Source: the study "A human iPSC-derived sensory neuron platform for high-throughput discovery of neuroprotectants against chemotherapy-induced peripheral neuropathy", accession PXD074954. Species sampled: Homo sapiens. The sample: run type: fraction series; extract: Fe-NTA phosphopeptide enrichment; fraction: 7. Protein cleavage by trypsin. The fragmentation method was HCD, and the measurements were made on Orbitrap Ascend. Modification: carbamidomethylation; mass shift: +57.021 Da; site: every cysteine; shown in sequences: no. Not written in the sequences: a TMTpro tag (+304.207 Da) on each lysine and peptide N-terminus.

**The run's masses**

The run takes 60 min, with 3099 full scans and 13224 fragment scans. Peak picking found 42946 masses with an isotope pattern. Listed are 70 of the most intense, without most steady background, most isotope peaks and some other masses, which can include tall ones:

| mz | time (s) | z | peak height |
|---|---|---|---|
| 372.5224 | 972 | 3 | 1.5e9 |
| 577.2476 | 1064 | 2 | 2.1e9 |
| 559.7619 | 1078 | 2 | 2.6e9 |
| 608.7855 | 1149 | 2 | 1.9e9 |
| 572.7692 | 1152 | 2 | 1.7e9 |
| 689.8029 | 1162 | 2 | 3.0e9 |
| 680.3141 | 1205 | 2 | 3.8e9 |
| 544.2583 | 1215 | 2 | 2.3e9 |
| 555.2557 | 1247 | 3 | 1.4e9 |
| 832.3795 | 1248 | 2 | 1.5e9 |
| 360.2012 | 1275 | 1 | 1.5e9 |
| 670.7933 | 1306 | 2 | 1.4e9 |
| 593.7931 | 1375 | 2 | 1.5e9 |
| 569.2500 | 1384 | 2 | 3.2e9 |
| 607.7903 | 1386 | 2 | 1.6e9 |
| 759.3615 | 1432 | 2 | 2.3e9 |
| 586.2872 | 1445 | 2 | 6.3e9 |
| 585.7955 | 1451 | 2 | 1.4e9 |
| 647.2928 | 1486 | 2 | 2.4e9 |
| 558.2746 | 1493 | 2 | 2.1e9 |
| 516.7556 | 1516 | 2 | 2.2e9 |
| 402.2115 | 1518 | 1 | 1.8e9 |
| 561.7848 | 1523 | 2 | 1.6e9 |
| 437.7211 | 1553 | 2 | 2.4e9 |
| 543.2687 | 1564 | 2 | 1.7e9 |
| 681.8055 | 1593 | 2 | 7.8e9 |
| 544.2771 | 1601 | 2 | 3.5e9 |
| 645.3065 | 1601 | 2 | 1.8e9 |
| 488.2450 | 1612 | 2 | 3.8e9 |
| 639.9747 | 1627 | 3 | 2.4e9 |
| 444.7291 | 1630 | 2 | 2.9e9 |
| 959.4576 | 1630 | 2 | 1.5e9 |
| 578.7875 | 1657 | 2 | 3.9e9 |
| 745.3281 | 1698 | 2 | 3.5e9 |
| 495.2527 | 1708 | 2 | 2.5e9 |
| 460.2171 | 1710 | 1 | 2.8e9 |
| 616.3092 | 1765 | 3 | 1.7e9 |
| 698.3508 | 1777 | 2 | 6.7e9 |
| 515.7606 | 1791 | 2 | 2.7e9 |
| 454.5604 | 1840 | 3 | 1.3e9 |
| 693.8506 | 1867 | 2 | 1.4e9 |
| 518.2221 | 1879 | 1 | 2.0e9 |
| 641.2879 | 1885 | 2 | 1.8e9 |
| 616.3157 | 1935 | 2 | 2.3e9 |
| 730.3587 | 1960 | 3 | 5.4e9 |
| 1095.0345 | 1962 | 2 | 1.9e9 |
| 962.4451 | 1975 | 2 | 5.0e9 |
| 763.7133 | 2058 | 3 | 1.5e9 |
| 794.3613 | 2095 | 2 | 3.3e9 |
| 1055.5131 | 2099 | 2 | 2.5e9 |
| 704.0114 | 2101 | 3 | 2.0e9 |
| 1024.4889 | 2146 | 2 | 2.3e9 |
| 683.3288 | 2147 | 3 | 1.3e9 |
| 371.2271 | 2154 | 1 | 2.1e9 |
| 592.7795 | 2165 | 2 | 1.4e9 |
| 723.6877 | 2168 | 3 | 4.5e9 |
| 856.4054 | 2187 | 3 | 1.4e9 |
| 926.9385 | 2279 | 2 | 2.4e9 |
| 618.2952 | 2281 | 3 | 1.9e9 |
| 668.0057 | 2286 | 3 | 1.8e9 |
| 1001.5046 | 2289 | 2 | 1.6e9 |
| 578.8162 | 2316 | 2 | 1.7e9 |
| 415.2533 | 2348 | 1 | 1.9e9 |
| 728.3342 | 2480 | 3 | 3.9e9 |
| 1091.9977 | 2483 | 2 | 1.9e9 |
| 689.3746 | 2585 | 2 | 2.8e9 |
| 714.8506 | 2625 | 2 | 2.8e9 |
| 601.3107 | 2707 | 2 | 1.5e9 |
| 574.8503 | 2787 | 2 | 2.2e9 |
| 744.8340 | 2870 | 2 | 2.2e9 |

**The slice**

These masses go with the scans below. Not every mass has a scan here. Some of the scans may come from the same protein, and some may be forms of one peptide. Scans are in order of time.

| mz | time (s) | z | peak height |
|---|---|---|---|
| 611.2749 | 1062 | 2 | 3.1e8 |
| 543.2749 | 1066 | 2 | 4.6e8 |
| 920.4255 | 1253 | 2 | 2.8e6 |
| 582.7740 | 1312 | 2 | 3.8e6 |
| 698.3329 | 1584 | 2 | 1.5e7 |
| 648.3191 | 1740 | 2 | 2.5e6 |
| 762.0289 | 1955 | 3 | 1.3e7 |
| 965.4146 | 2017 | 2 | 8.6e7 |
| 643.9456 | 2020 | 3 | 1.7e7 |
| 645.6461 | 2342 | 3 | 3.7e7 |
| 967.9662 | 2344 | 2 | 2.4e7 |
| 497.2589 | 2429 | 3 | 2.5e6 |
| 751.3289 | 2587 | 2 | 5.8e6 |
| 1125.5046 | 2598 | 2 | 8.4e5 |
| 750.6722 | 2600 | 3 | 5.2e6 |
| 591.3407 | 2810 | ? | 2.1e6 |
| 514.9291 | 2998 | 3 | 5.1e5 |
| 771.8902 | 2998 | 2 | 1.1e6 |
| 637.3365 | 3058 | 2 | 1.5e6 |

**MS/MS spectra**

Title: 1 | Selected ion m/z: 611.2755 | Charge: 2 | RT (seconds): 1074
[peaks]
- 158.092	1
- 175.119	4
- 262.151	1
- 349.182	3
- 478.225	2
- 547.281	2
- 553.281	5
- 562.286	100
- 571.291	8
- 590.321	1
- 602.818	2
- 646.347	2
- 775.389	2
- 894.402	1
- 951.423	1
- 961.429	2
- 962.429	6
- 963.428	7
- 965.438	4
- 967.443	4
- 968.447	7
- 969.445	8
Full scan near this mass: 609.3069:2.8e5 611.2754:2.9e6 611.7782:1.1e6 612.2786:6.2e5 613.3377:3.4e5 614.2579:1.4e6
What it could be: {"GTGGS(ph)ESSR": 0.70, "GT(ph)GGSESSR": 0.30}
Peak labels under the best match:
m/z 158.092: y1-NH3
m/z 175.119: y1
m/z 262.151: y2
m/z 349.182: y3
m/z 478.225: y4
m/z 562.286: precursor-H3PO4²⁺
m/z 646.347: b5-H3PO4
m/z 775.389: b6-H3PO4

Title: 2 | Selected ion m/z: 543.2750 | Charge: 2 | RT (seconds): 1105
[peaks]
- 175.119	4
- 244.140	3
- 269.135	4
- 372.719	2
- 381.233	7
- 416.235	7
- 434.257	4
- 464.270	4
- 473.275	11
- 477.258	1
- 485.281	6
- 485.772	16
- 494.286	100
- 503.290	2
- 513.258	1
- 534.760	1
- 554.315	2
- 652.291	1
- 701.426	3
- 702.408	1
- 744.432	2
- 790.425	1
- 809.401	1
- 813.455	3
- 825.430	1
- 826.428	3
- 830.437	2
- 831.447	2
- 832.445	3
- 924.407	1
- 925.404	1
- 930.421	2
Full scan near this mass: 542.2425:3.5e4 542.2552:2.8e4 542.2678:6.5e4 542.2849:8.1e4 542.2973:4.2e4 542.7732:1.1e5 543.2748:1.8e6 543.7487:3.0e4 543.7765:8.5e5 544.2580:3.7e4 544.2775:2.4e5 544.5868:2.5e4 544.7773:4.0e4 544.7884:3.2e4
What it could be: unidentified

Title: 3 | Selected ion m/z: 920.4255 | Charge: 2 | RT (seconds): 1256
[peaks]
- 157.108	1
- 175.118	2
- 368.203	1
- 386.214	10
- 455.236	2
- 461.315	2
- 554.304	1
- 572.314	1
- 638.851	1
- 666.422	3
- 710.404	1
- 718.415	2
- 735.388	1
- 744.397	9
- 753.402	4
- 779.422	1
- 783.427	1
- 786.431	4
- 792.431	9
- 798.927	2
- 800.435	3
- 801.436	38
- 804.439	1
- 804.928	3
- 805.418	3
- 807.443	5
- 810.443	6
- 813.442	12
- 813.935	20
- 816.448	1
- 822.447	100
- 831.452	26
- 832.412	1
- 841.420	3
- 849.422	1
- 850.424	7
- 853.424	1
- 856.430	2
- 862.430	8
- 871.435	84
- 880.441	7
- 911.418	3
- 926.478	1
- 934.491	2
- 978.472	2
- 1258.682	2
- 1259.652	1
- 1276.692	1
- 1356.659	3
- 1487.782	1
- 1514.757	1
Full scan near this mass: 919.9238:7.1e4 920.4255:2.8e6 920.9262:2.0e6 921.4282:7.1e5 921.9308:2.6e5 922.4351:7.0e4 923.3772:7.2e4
What it could be: {"RTSS(ph)SERVS(ph)PGGR": 0.35, "RTS(ph)SSERVS(ph)PGGR": 0.30, "RT(ph)SSSERVS(ph)PGGR": 0.30}
Peak labels under the best match:
m/z 157.108: y1-H2O
m/z 175.118: y1
m/z 368.203: y4-H2O
m/z 386.214: y4
m/z 455.236: y5-H3PO4
m/z 461.315: b1
m/z 554.304: y6-H3PO4
m/z 710.404: y7-H3PO4
m/z 718.415: b4-H3PO4
m/z 871.435: precursor-H3PO4²⁺
m/z 911.418: precursor-H2O²⁺
m/z 926.478: y9-H3PO4
m/z 934.491: b6-H3PO4
m/z 1356.659: b9-H3PO4

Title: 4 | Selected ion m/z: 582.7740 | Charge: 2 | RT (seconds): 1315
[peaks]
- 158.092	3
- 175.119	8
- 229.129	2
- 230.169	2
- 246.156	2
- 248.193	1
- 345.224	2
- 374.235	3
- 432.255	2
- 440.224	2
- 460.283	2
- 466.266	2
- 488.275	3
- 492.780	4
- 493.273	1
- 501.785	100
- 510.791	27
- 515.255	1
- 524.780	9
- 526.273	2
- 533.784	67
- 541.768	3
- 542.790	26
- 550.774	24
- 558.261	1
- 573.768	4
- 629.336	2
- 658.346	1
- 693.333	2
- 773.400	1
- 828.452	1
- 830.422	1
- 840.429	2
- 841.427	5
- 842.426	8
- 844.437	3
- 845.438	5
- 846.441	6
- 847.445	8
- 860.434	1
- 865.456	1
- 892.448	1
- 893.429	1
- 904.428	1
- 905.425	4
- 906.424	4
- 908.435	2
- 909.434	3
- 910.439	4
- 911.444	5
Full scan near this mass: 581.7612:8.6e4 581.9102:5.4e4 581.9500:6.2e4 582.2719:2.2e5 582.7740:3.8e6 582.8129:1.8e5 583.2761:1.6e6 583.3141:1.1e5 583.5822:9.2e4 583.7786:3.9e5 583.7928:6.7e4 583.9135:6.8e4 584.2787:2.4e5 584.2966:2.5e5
What it could be: {"S(ph)NM(ox)SVAR": 0.99}
Peak labels:
m/z 158.092: y1-NH3
m/z 175.119: y1
m/z 229.129: y2-NH3
m/z 246.156: y2
m/z 345.224: y3
m/z 432.255: y4
m/z 488.275: b2-H3PO4
m/z 533.784: precursor-H3PO4²⁺
m/z 550.774: precursor-CH4SO²⁺
m/z 558.261: a2
m/z 573.768: precursor-H2O²⁺
m/z 629.336: y6-CH4SO
m/z 693.333: y6
m/z 892.448: b6-H3PO4

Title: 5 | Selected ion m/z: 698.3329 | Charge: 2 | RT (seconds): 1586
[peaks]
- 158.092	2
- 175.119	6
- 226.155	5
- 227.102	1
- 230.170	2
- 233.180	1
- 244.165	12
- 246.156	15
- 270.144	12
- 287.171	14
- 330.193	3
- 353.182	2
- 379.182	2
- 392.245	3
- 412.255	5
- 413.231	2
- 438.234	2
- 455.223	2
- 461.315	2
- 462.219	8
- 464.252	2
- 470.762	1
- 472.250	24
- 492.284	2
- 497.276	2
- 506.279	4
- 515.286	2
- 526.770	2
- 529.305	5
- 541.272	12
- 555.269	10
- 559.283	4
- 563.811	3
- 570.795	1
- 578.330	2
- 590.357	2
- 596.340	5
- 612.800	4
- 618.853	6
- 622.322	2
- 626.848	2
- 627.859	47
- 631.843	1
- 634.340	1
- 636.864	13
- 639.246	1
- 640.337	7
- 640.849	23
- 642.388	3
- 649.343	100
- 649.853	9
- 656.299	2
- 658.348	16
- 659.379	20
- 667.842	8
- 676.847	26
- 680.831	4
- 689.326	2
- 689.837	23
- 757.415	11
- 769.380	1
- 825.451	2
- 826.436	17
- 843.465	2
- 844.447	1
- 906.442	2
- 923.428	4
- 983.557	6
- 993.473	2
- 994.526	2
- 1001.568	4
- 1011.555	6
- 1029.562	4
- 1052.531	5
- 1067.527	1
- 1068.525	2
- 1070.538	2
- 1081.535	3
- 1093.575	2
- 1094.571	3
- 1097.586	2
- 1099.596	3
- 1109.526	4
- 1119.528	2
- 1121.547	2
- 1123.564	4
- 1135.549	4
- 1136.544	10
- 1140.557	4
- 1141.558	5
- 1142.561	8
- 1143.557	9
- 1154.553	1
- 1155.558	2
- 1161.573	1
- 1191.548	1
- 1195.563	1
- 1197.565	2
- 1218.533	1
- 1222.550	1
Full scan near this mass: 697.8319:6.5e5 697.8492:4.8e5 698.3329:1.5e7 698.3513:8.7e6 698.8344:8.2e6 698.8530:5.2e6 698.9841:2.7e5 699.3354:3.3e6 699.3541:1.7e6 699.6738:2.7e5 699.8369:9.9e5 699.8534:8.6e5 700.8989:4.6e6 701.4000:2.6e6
What it could be: {"SHLDS(ph)PEAR": 0.99}
Peak labels:
m/z 158.092: y1-NH3
m/z 175.119: y1
m/z 246.156: y2
m/z 392.245: b1
m/z 455.223: y4-NH3
m/z 472.250: y4
m/z 526.770: b7-H3PO4²⁺
m/z 529.305: b2
m/z 541.272: y5-H3PO4
m/z 639.246: y5
m/z 642.388: b3
m/z 649.343: precursor-H3PO4²⁺
m/z 656.299: y6-H3PO4
m/z 689.326: precursor-H2O²⁺
m/z 757.415: b4
m/z 769.380: y7-H3PO4
m/z 826.436: b5-H3PO4
m/z 906.442: y8-H3PO4
m/z 1052.531: b7-H3PO4
m/z 1123.564: b8-H3PO4

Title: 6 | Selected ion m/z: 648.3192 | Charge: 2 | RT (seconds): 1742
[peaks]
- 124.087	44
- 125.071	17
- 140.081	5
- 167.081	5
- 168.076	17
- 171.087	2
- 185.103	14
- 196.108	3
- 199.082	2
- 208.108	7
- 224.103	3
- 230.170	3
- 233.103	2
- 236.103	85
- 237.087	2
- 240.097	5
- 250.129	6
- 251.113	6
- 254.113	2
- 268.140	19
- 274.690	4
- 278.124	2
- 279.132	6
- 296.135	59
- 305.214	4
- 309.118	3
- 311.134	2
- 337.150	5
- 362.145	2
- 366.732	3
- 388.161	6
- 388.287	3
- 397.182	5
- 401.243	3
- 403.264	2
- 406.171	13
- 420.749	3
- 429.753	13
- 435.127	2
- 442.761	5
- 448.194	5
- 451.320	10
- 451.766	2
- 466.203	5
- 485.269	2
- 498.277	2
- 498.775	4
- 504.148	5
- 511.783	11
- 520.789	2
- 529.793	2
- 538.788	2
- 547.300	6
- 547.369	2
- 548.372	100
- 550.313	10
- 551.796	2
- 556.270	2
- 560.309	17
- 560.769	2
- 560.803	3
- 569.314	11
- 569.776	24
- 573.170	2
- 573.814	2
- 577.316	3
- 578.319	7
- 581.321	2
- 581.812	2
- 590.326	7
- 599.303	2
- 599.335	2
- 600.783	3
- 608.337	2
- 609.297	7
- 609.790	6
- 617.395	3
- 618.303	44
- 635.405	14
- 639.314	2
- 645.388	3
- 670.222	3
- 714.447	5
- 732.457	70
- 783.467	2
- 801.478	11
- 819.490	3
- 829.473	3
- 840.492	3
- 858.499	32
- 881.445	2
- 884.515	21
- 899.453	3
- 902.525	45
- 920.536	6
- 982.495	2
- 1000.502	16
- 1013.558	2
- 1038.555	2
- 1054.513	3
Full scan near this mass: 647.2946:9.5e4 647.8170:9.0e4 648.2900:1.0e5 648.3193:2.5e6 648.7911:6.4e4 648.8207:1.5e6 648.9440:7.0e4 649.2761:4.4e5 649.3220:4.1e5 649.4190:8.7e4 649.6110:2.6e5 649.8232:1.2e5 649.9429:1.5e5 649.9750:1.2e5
What it could be: no confident match

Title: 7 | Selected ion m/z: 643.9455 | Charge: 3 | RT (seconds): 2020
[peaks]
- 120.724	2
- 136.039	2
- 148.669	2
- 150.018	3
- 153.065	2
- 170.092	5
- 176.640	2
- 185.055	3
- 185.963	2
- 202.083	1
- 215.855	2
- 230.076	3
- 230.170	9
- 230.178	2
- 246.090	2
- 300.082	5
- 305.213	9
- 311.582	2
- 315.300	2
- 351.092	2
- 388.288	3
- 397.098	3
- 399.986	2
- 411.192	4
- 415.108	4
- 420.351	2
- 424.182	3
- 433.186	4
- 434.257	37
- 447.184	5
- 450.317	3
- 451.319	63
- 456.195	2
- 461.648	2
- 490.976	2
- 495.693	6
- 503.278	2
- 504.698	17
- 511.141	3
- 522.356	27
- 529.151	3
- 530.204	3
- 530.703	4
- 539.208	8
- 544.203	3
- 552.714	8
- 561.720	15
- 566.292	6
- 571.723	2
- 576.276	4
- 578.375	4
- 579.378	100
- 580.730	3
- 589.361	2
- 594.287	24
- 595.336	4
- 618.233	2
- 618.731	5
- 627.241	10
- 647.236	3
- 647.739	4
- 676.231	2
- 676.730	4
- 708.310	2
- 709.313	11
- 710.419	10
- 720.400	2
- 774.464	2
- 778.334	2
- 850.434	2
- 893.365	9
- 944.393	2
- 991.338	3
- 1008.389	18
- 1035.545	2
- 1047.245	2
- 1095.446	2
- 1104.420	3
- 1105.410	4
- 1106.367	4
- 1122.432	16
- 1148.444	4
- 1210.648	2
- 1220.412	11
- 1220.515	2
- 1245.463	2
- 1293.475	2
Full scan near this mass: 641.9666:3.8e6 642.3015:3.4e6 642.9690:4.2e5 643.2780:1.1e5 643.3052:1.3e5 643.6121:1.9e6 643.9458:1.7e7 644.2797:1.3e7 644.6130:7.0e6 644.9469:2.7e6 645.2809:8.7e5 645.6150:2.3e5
What it could be: {"ECDS(ph)DDNMGAK": 0.99}
Peak labels:
m/z 202.083: int(DN-CO)
m/z 230.076: int(DN)
m/z 246.090: int(NM)
m/z 305.213: intact tag
m/z 434.257: b1
m/z 451.319: y1
m/z 522.356: y2
m/z 566.292: a2
m/z 576.276: b2-H2O
m/z 579.378: y3
m/z 594.287: b2
m/z 709.313: b3
m/z 710.419: y4
m/z 778.334: b4-H3PO4
m/z 893.365: b5-H3PO4
m/z 991.338: b5
m/z 1008.389: b6-H3PO4
m/z 1106.367: b6
m/z 1122.432: b7-H3PO4
m/z 1220.412: b7

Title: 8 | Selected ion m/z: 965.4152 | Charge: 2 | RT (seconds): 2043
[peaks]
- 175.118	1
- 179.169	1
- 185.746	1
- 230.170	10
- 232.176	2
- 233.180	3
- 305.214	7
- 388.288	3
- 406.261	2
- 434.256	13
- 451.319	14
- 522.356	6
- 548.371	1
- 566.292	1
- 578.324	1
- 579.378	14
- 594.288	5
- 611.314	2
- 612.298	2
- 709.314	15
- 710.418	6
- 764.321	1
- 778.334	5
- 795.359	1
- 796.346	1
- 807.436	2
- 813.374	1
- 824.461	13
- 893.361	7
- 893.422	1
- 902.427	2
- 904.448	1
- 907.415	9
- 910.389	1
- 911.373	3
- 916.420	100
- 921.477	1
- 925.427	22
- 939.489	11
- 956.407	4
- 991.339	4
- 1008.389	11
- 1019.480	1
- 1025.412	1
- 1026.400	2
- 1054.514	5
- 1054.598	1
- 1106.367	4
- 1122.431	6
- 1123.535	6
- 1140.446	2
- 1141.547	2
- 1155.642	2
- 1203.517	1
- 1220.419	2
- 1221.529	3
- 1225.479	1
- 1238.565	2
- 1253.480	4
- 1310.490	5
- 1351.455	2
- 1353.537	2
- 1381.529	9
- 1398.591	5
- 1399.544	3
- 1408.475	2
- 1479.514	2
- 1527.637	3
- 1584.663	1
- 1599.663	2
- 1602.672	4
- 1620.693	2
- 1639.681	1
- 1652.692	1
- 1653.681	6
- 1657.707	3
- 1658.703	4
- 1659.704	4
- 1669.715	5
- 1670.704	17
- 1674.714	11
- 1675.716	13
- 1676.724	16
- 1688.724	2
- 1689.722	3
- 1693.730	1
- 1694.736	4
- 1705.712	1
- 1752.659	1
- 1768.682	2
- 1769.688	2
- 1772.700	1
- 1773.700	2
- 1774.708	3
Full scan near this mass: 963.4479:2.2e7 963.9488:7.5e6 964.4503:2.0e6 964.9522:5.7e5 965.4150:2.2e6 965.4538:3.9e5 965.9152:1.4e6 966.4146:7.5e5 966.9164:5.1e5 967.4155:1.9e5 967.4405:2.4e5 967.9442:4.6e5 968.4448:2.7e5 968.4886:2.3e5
Same neutral mass as scan 7, in a different charge state and at about the same time. Recurring here: scan 7's b3, b5, b6, b7, y1, y2, y3 and y4.
What it could be: {"ECDS(ph)DDNMGAK": 0.99}
Peak labels:
m/z 305.214: intact tag
m/z 406.261: a1
m/z 434.256: b1
m/z 451.319: y1
m/z 522.356: y2
m/z 566.292: a2
m/z 579.378: y3
m/z 594.288: b2
m/z 709.314: b3
m/z 710.418: y4
m/z 778.334: b4-H3PO4
m/z 807.436: y5-NH3
m/z 824.461: y5
m/z 893.361: b5-H3PO4
m/z 916.420: precursor-H3PO4²⁺
m/z 921.477: y6-H2O
m/z 939.489: y6
m/z 956.407: precursor-H2O²⁺
m/z 991.339: b5
m/z 1008.389: b6-H3PO4
m/z 1054.514: y7
m/z 1106.367: b6
m/z 1122.431: b7-H3PO4
m/z 1123.535: y8-H3PO4
m/z 1220.419: b7
m/z 1238.565: y9-H3PO4
m/z 1253.480: b8-H3PO4
m/z 1310.490: b9-H3PO4
m/z 1351.455: b8
m/z 1381.529: b10-H3PO4
m/z 1398.591: y10-H3PO4
m/z 1408.475: b9
m/z 1479.514: b10

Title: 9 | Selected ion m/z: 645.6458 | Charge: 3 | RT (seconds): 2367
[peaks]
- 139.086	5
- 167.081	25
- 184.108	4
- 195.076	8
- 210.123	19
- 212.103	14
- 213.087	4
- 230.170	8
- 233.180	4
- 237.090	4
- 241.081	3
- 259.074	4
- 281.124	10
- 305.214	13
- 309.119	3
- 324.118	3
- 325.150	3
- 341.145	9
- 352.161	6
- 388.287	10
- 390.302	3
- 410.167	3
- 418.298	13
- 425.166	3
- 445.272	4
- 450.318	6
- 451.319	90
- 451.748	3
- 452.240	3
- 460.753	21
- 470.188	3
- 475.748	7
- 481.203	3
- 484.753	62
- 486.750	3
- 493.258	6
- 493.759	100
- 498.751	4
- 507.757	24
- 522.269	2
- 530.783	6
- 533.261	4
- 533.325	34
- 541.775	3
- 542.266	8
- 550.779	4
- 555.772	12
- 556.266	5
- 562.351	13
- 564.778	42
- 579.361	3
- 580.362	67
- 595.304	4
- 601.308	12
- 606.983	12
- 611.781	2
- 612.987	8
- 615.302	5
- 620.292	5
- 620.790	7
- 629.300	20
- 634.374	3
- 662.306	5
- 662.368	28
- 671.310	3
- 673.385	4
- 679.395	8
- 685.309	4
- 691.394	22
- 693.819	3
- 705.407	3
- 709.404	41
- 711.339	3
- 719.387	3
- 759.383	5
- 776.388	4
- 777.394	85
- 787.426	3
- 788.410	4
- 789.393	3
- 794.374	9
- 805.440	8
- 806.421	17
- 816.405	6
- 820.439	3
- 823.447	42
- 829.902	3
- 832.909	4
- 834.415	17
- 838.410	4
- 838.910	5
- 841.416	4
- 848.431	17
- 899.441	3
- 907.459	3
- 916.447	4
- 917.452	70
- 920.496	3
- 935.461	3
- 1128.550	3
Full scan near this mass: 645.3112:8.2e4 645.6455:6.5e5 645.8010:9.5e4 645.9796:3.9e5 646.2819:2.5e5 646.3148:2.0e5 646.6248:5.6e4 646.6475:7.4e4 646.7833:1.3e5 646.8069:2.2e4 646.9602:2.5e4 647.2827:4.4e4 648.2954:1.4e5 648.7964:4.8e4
What it could be: {"LDEDAS(ph)PNEEK": 0.99}
Peak labels:
m/z 184.108: int(PN-CO)
m/z 212.103: int(PN)
m/z 305.214: intact tag
m/z 341.145: int(PNE)
m/z 390.302: a1
m/z 418.298: b1
m/z 451.319: y1
m/z 451.748: y5-H2O²⁺
m/z 452.240: y5-NH3²⁺
m/z 460.753: y5²⁺
m/z 470.188: int(PNEE)
m/z 530.783: y7-H3PO4²⁺
m/z 533.325: b2
m/z 562.351: y2-H2O
m/z 580.362: y2
m/z 612.987: precursor-H3PO4³⁺
m/z 634.374: a3
m/z 662.368: b3
m/z 691.394: y3-H2O
m/z 709.404: y3
m/z 759.383: b4-H2O
m/z 777.394: b4
m/z 805.440: y4-H2O
m/z 806.421: y4-NH3
m/z 820.439: a5
m/z 823.447: y4
m/z 848.431: b5
m/z 917.452: b6-H3PO4
m/z 920.496: y5
m/z 1128.550: b8-H3PO4

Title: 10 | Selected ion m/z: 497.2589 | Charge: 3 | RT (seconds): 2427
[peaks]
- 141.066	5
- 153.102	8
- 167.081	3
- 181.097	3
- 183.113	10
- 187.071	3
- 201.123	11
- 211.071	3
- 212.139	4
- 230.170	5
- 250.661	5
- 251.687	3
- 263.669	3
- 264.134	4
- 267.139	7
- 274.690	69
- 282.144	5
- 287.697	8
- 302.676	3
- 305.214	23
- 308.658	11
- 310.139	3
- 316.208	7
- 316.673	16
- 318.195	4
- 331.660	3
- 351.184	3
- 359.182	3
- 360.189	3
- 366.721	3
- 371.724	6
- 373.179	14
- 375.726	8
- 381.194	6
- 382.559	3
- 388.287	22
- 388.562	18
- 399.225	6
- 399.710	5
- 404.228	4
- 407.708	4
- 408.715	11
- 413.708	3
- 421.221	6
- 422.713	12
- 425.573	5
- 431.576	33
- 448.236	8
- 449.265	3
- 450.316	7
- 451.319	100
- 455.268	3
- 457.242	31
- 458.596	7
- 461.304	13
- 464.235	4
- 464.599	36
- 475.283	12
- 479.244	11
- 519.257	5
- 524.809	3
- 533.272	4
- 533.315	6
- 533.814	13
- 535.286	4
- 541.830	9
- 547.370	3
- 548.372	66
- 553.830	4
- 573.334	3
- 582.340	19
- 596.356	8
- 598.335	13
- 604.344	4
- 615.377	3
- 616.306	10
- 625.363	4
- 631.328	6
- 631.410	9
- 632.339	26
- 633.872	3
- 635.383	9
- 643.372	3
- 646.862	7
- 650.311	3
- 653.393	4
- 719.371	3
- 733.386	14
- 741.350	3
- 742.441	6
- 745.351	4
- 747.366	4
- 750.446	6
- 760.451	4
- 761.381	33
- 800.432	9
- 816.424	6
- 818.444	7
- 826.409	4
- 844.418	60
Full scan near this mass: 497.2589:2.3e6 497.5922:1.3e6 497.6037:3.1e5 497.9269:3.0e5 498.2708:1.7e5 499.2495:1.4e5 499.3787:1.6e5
What it could be: {"EAGHGTT(ph)K via the M+1 peak": 0.65}
Peak labels:
m/z 305.214: intact tag
m/z 316.673: y2²⁺
m/z 451.319: y1
m/z 464.235: y5²⁺
m/z 519.257: y7-H2O²⁺
m/z 632.339: y2
m/z 733.386: y3

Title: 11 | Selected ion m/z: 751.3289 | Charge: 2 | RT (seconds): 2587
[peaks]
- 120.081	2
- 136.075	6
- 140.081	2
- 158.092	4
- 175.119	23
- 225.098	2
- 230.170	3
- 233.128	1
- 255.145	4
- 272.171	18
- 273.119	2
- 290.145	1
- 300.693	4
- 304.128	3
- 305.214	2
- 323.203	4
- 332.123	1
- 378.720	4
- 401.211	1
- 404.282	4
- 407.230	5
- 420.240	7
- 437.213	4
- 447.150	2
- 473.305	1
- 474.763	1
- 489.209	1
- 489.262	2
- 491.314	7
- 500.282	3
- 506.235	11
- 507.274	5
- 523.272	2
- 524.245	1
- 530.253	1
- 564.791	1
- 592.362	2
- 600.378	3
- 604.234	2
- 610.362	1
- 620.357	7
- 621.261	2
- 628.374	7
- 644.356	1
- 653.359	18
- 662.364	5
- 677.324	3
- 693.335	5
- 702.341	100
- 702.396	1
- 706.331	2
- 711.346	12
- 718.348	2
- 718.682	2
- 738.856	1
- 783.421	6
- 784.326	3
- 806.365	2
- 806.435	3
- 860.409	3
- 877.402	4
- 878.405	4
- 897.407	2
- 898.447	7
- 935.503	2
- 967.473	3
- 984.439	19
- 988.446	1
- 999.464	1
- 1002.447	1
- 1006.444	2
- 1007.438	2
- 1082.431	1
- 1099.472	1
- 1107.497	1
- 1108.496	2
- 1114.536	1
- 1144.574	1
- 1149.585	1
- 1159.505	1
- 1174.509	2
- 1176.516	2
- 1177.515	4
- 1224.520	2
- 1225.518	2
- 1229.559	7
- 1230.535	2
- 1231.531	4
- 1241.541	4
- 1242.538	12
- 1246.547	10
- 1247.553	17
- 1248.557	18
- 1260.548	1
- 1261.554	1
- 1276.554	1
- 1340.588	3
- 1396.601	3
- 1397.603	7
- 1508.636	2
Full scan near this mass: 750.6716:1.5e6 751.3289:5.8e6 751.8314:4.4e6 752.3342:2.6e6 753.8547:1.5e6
What it could be: {"DSIYDS(ph)FDR": 0.99}
Peak labels:
m/z 120.081: Imm-F
m/z 136.075: Imm-Y
m/z 158.092: y1-NH3
m/z 175.119: y1
m/z 273.119: y2-NH3
m/z 290.145: y2
m/z 305.214: intact tag
m/z 420.240: b1
m/z 437.213: y3
m/z 489.262: b2-H2O
m/z 506.235: y4-H3PO4
m/z 507.274: b2
m/z 592.362: a3
m/z 620.357: b3
m/z 621.261: y5-H3PO4
m/z 702.341: precursor-H3PO4²⁺
m/z 783.421: b4
m/z 784.326: y6-H3PO4
m/z 897.407: y7-H3PO4
m/z 898.447: b5
m/z 967.473: b6-H3PO4
m/z 984.439: y8-H3PO4
m/z 1114.536: b7-H3PO4
m/z 1229.559: b8-H3PO4

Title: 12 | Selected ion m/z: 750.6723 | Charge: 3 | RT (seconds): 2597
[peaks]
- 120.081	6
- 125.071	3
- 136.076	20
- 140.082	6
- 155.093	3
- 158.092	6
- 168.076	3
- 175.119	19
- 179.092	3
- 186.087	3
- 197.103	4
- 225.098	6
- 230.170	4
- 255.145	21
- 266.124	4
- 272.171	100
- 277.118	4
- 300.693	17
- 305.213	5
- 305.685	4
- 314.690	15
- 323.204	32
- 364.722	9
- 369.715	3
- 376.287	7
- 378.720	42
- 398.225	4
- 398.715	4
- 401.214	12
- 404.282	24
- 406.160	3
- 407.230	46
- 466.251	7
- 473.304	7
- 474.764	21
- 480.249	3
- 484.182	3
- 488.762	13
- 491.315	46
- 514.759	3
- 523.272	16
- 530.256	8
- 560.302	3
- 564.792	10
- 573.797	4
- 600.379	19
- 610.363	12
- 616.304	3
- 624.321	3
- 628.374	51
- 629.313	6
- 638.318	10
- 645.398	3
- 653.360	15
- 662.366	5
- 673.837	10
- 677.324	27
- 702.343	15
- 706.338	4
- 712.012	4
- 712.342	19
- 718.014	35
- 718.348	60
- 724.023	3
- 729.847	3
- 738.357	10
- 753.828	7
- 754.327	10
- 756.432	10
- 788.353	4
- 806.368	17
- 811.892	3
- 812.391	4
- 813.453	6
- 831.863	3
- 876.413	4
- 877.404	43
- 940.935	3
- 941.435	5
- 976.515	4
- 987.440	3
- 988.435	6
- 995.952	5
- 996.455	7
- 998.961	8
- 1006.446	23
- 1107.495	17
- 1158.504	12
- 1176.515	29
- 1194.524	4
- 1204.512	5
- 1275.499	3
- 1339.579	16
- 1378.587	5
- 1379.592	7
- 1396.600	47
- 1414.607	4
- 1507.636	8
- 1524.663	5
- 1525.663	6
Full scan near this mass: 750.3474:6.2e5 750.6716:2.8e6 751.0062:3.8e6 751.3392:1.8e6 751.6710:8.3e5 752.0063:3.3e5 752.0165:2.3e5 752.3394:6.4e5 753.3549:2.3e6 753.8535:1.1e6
What it could be: {"VSHQGYS(ph)TEAEFEEPR": 0.99}
Peak labels:
m/z 120.081: Imm-F
m/z 136.076: Imm-Y
m/z 158.092: y1-NH3
m/z 175.119: y1
m/z 186.087: int(QG)
m/z 197.103: int(SH-CO)
m/z 225.098: int(SH)
m/z 255.145: y2-NH3
m/z 266.124: int(HQ)
m/z 272.171: y2
m/z 277.118: int(EF)
m/z 305.213: intact tag
m/z 305.685: b3-H2O²⁺
m/z 314.690: b3²⁺
m/z 369.715: b4-H2O²⁺
m/z 376.287: a1
m/z 378.720: b4²⁺
m/z 398.225: b5-H2O²⁺
m/z 398.715: b5-NH3²⁺
m/z 401.214: y3
m/z 404.282: b1
m/z 406.160: int(EFE)
m/z 407.230: b5²⁺
m/z 473.304: b2-H2O
m/z 480.249: b6-NH3²⁺
m/z 488.762: b6²⁺
m/z 491.315: b2
m/z 523.272: b7-H3PO4²⁺
m/z 530.256: y4
m/z 573.797: b8-H3PO4²⁺
m/z 600.379: a3
m/z 610.363: b3-H2O
m/z 628.374: b3
m/z 638.318: b9-H3PO4²⁺
m/z 673.837: b10-H3PO4²⁺
m/z 677.324: y5
m/z 718.014: precursor-H3PO4³⁺
m/z 718.348: precursor-H3PO4³⁺ isotope
m/z 738.357: b11-H3PO4²⁺
m/z 756.432: b4
m/z 788.353: y6-H2O
m/z 806.368: y6
m/z 811.892: b12-H3PO4²⁺
m/z 812.391: b12-H3PO4²⁺ isotope
m/z 813.453: b5
m/z 876.413: b13-H3PO4²⁺
m/z 877.404: y7
m/z 940.935: b14-H3PO4²⁺
m/z 941.435: b14-H3PO4²⁺ isotope
m/z 976.515: b6
m/z 988.435: y8-H2O
m/z 1006.446: y8
m/z 1107.495: y9
m/z 1176.515: y10-H3PO4
m/z 1339.579: y11-H3PO4
m/z 1396.600: y12-H3PO4
m/z 1524.663: y13-H3PO4
m/z 1525.663: y13-H3PO4 isotope

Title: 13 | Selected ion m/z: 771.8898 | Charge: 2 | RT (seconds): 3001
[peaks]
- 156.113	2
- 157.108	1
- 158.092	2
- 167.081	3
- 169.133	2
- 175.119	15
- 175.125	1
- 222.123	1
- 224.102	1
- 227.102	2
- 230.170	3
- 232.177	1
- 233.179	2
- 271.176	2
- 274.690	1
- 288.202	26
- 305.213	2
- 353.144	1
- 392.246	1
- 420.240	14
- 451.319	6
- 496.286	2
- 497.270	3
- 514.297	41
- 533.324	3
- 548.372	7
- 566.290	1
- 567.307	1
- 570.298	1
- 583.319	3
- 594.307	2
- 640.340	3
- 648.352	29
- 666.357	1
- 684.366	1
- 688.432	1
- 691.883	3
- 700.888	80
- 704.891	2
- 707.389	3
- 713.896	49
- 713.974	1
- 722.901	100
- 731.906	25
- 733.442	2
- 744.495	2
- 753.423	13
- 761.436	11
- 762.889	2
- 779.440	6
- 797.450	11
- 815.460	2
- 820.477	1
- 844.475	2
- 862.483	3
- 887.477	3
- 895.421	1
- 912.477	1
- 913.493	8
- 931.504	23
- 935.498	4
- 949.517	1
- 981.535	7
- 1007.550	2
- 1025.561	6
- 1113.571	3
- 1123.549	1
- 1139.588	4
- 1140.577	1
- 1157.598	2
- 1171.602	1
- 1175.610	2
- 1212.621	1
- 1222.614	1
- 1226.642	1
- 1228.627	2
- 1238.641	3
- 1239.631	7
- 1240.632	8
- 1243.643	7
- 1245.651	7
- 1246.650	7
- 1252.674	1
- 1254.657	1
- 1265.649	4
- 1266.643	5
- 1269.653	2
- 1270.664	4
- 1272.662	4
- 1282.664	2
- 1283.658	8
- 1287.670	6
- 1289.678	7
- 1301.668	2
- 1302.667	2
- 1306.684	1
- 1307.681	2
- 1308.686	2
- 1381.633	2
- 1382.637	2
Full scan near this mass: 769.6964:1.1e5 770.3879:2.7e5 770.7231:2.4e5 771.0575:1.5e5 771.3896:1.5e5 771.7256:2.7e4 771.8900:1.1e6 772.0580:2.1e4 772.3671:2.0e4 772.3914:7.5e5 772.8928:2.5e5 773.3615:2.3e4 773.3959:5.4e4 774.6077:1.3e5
What it could be: {"DLDITS(ph)PELR": 0.99}
Peak labels:
m/z 157.108: y1-H2O
m/z 158.092: y1-NH3
m/z 175.119: y1
m/z 227.102: int(PE)
m/z 271.176: y2-NH3
m/z 288.202: y2
m/z 305.213: intact tag
m/z 392.246: a1
m/z 420.240: b1
m/z 496.286: y4-H2O
m/z 497.270: y4-NH3
m/z 514.297: y4
m/z 533.324: b2
m/z 583.319: y5-H3PO4
m/z 648.352: b3
m/z 684.366: y6-H3PO4
m/z 722.901: precursor-H3PO4²⁺
m/z 733.442: a4
m/z 761.436: b4
m/z 762.889: precursor-H2O²⁺
m/z 797.450: y7-H3PO4
m/z 844.475: b5-H2O
m/z 862.483: b5
m/z 895.421: y7
m/z 912.477: y8-H3PO4
m/z 931.504: b6-H3PO4
m/z 1025.561: y9-H3PO4
m/z 1157.598: b8-H3PO4

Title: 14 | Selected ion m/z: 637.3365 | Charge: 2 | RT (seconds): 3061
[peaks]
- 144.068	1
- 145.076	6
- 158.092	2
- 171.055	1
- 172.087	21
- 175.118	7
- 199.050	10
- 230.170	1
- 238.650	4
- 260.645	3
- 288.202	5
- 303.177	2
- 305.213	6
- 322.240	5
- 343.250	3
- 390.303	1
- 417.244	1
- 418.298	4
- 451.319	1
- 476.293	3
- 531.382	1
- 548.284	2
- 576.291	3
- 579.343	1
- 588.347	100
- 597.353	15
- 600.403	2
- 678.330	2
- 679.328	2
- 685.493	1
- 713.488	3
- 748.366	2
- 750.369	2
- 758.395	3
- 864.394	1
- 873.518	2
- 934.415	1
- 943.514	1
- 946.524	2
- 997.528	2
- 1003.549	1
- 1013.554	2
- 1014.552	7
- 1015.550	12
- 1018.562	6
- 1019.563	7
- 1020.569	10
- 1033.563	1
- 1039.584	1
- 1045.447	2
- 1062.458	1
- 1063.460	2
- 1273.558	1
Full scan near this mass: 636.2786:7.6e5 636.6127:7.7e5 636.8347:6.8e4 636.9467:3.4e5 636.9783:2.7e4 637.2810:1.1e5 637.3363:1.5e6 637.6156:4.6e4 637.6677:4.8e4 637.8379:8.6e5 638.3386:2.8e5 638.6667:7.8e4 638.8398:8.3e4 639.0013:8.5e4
What it could be: {"LIS(ph)LCQR": 0.99}
Peak labels:
m/z 158.092: y1-NH3
m/z 175.118: y1
m/z 303.177: y2
m/z 305.213: intact tag
m/z 390.303: a1
m/z 418.298: b1
m/z 531.382: b2
m/z 576.291: y4
m/z 588.347: precursor-H3PO4²⁺
m/z 600.403: b3-H3PO4
m/z 713.488: b4-H3PO4
m/z 758.395: y6-H3PO4
m/z 873.518: b5-H3PO4

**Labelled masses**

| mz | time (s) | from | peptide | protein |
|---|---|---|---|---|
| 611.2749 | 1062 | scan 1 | GTGGS(ph)ESSR (site uncertain) | SUN2 |
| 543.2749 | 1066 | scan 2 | unlabelled | - |
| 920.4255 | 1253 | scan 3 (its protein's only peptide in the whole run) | RTSS(ph)SERVS(ph)PGGR (site uncertain) | EML1 (rests on one peptide) |
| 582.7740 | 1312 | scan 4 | S(ph)NM(ox)SVAR | DAPK1 |
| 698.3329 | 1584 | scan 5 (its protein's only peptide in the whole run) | SHLDS(ph)PEAR | RBM42 (rests on one peptide) |
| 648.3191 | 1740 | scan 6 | unlabelled | - |
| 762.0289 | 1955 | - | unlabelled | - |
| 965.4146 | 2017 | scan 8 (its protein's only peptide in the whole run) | ECDS(ph)DDNMGAK | ZNF451 (rests on one peptide) |
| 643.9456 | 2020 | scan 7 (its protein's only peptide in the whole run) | ECDS(ph)DDNMGAK | ZNF451 (rests on one peptide) |
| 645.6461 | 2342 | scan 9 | LDEDAS(ph)PNEEK | KLC2 |
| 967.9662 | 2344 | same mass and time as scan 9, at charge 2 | LDEDAS(ph)PNEEK | KLC2 |
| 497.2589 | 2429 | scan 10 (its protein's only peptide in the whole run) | EAGHGTT(ph)K via the M+1 peak (uncertain) | ATP2B4, if the peptide is right (rests on one peptide) |
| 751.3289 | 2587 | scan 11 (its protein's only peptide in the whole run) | DSIYDS(ph)FDR | GPR19 (rests on one peptide) |
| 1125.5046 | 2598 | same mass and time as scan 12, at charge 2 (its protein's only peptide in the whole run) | VSHQGYS(ph)TEAEFEEPR | LRPAP1 (rests on one peptide) |
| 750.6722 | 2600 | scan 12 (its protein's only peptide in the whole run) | VSHQGYS(ph)TEAEFEEPR | LRPAP1 (rests on one peptide) |
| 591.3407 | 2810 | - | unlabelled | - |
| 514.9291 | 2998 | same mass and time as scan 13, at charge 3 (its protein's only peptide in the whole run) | DLDITS(ph)PELR | TRIM21 (rests on one peptide) |
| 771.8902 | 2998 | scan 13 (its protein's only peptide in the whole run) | DLDITS(ph)PELR | TRIM21 (rests on one peptide) |
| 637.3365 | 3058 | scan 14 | LIS(ph)LCQR | DAPK1 |

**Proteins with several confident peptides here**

- Scans 4 and 14: 2 peptides of Death-associated protein kinase 1 (DAPK1, P53355). These scans cover residues 311-317 and 326-332 of its 1430 residues.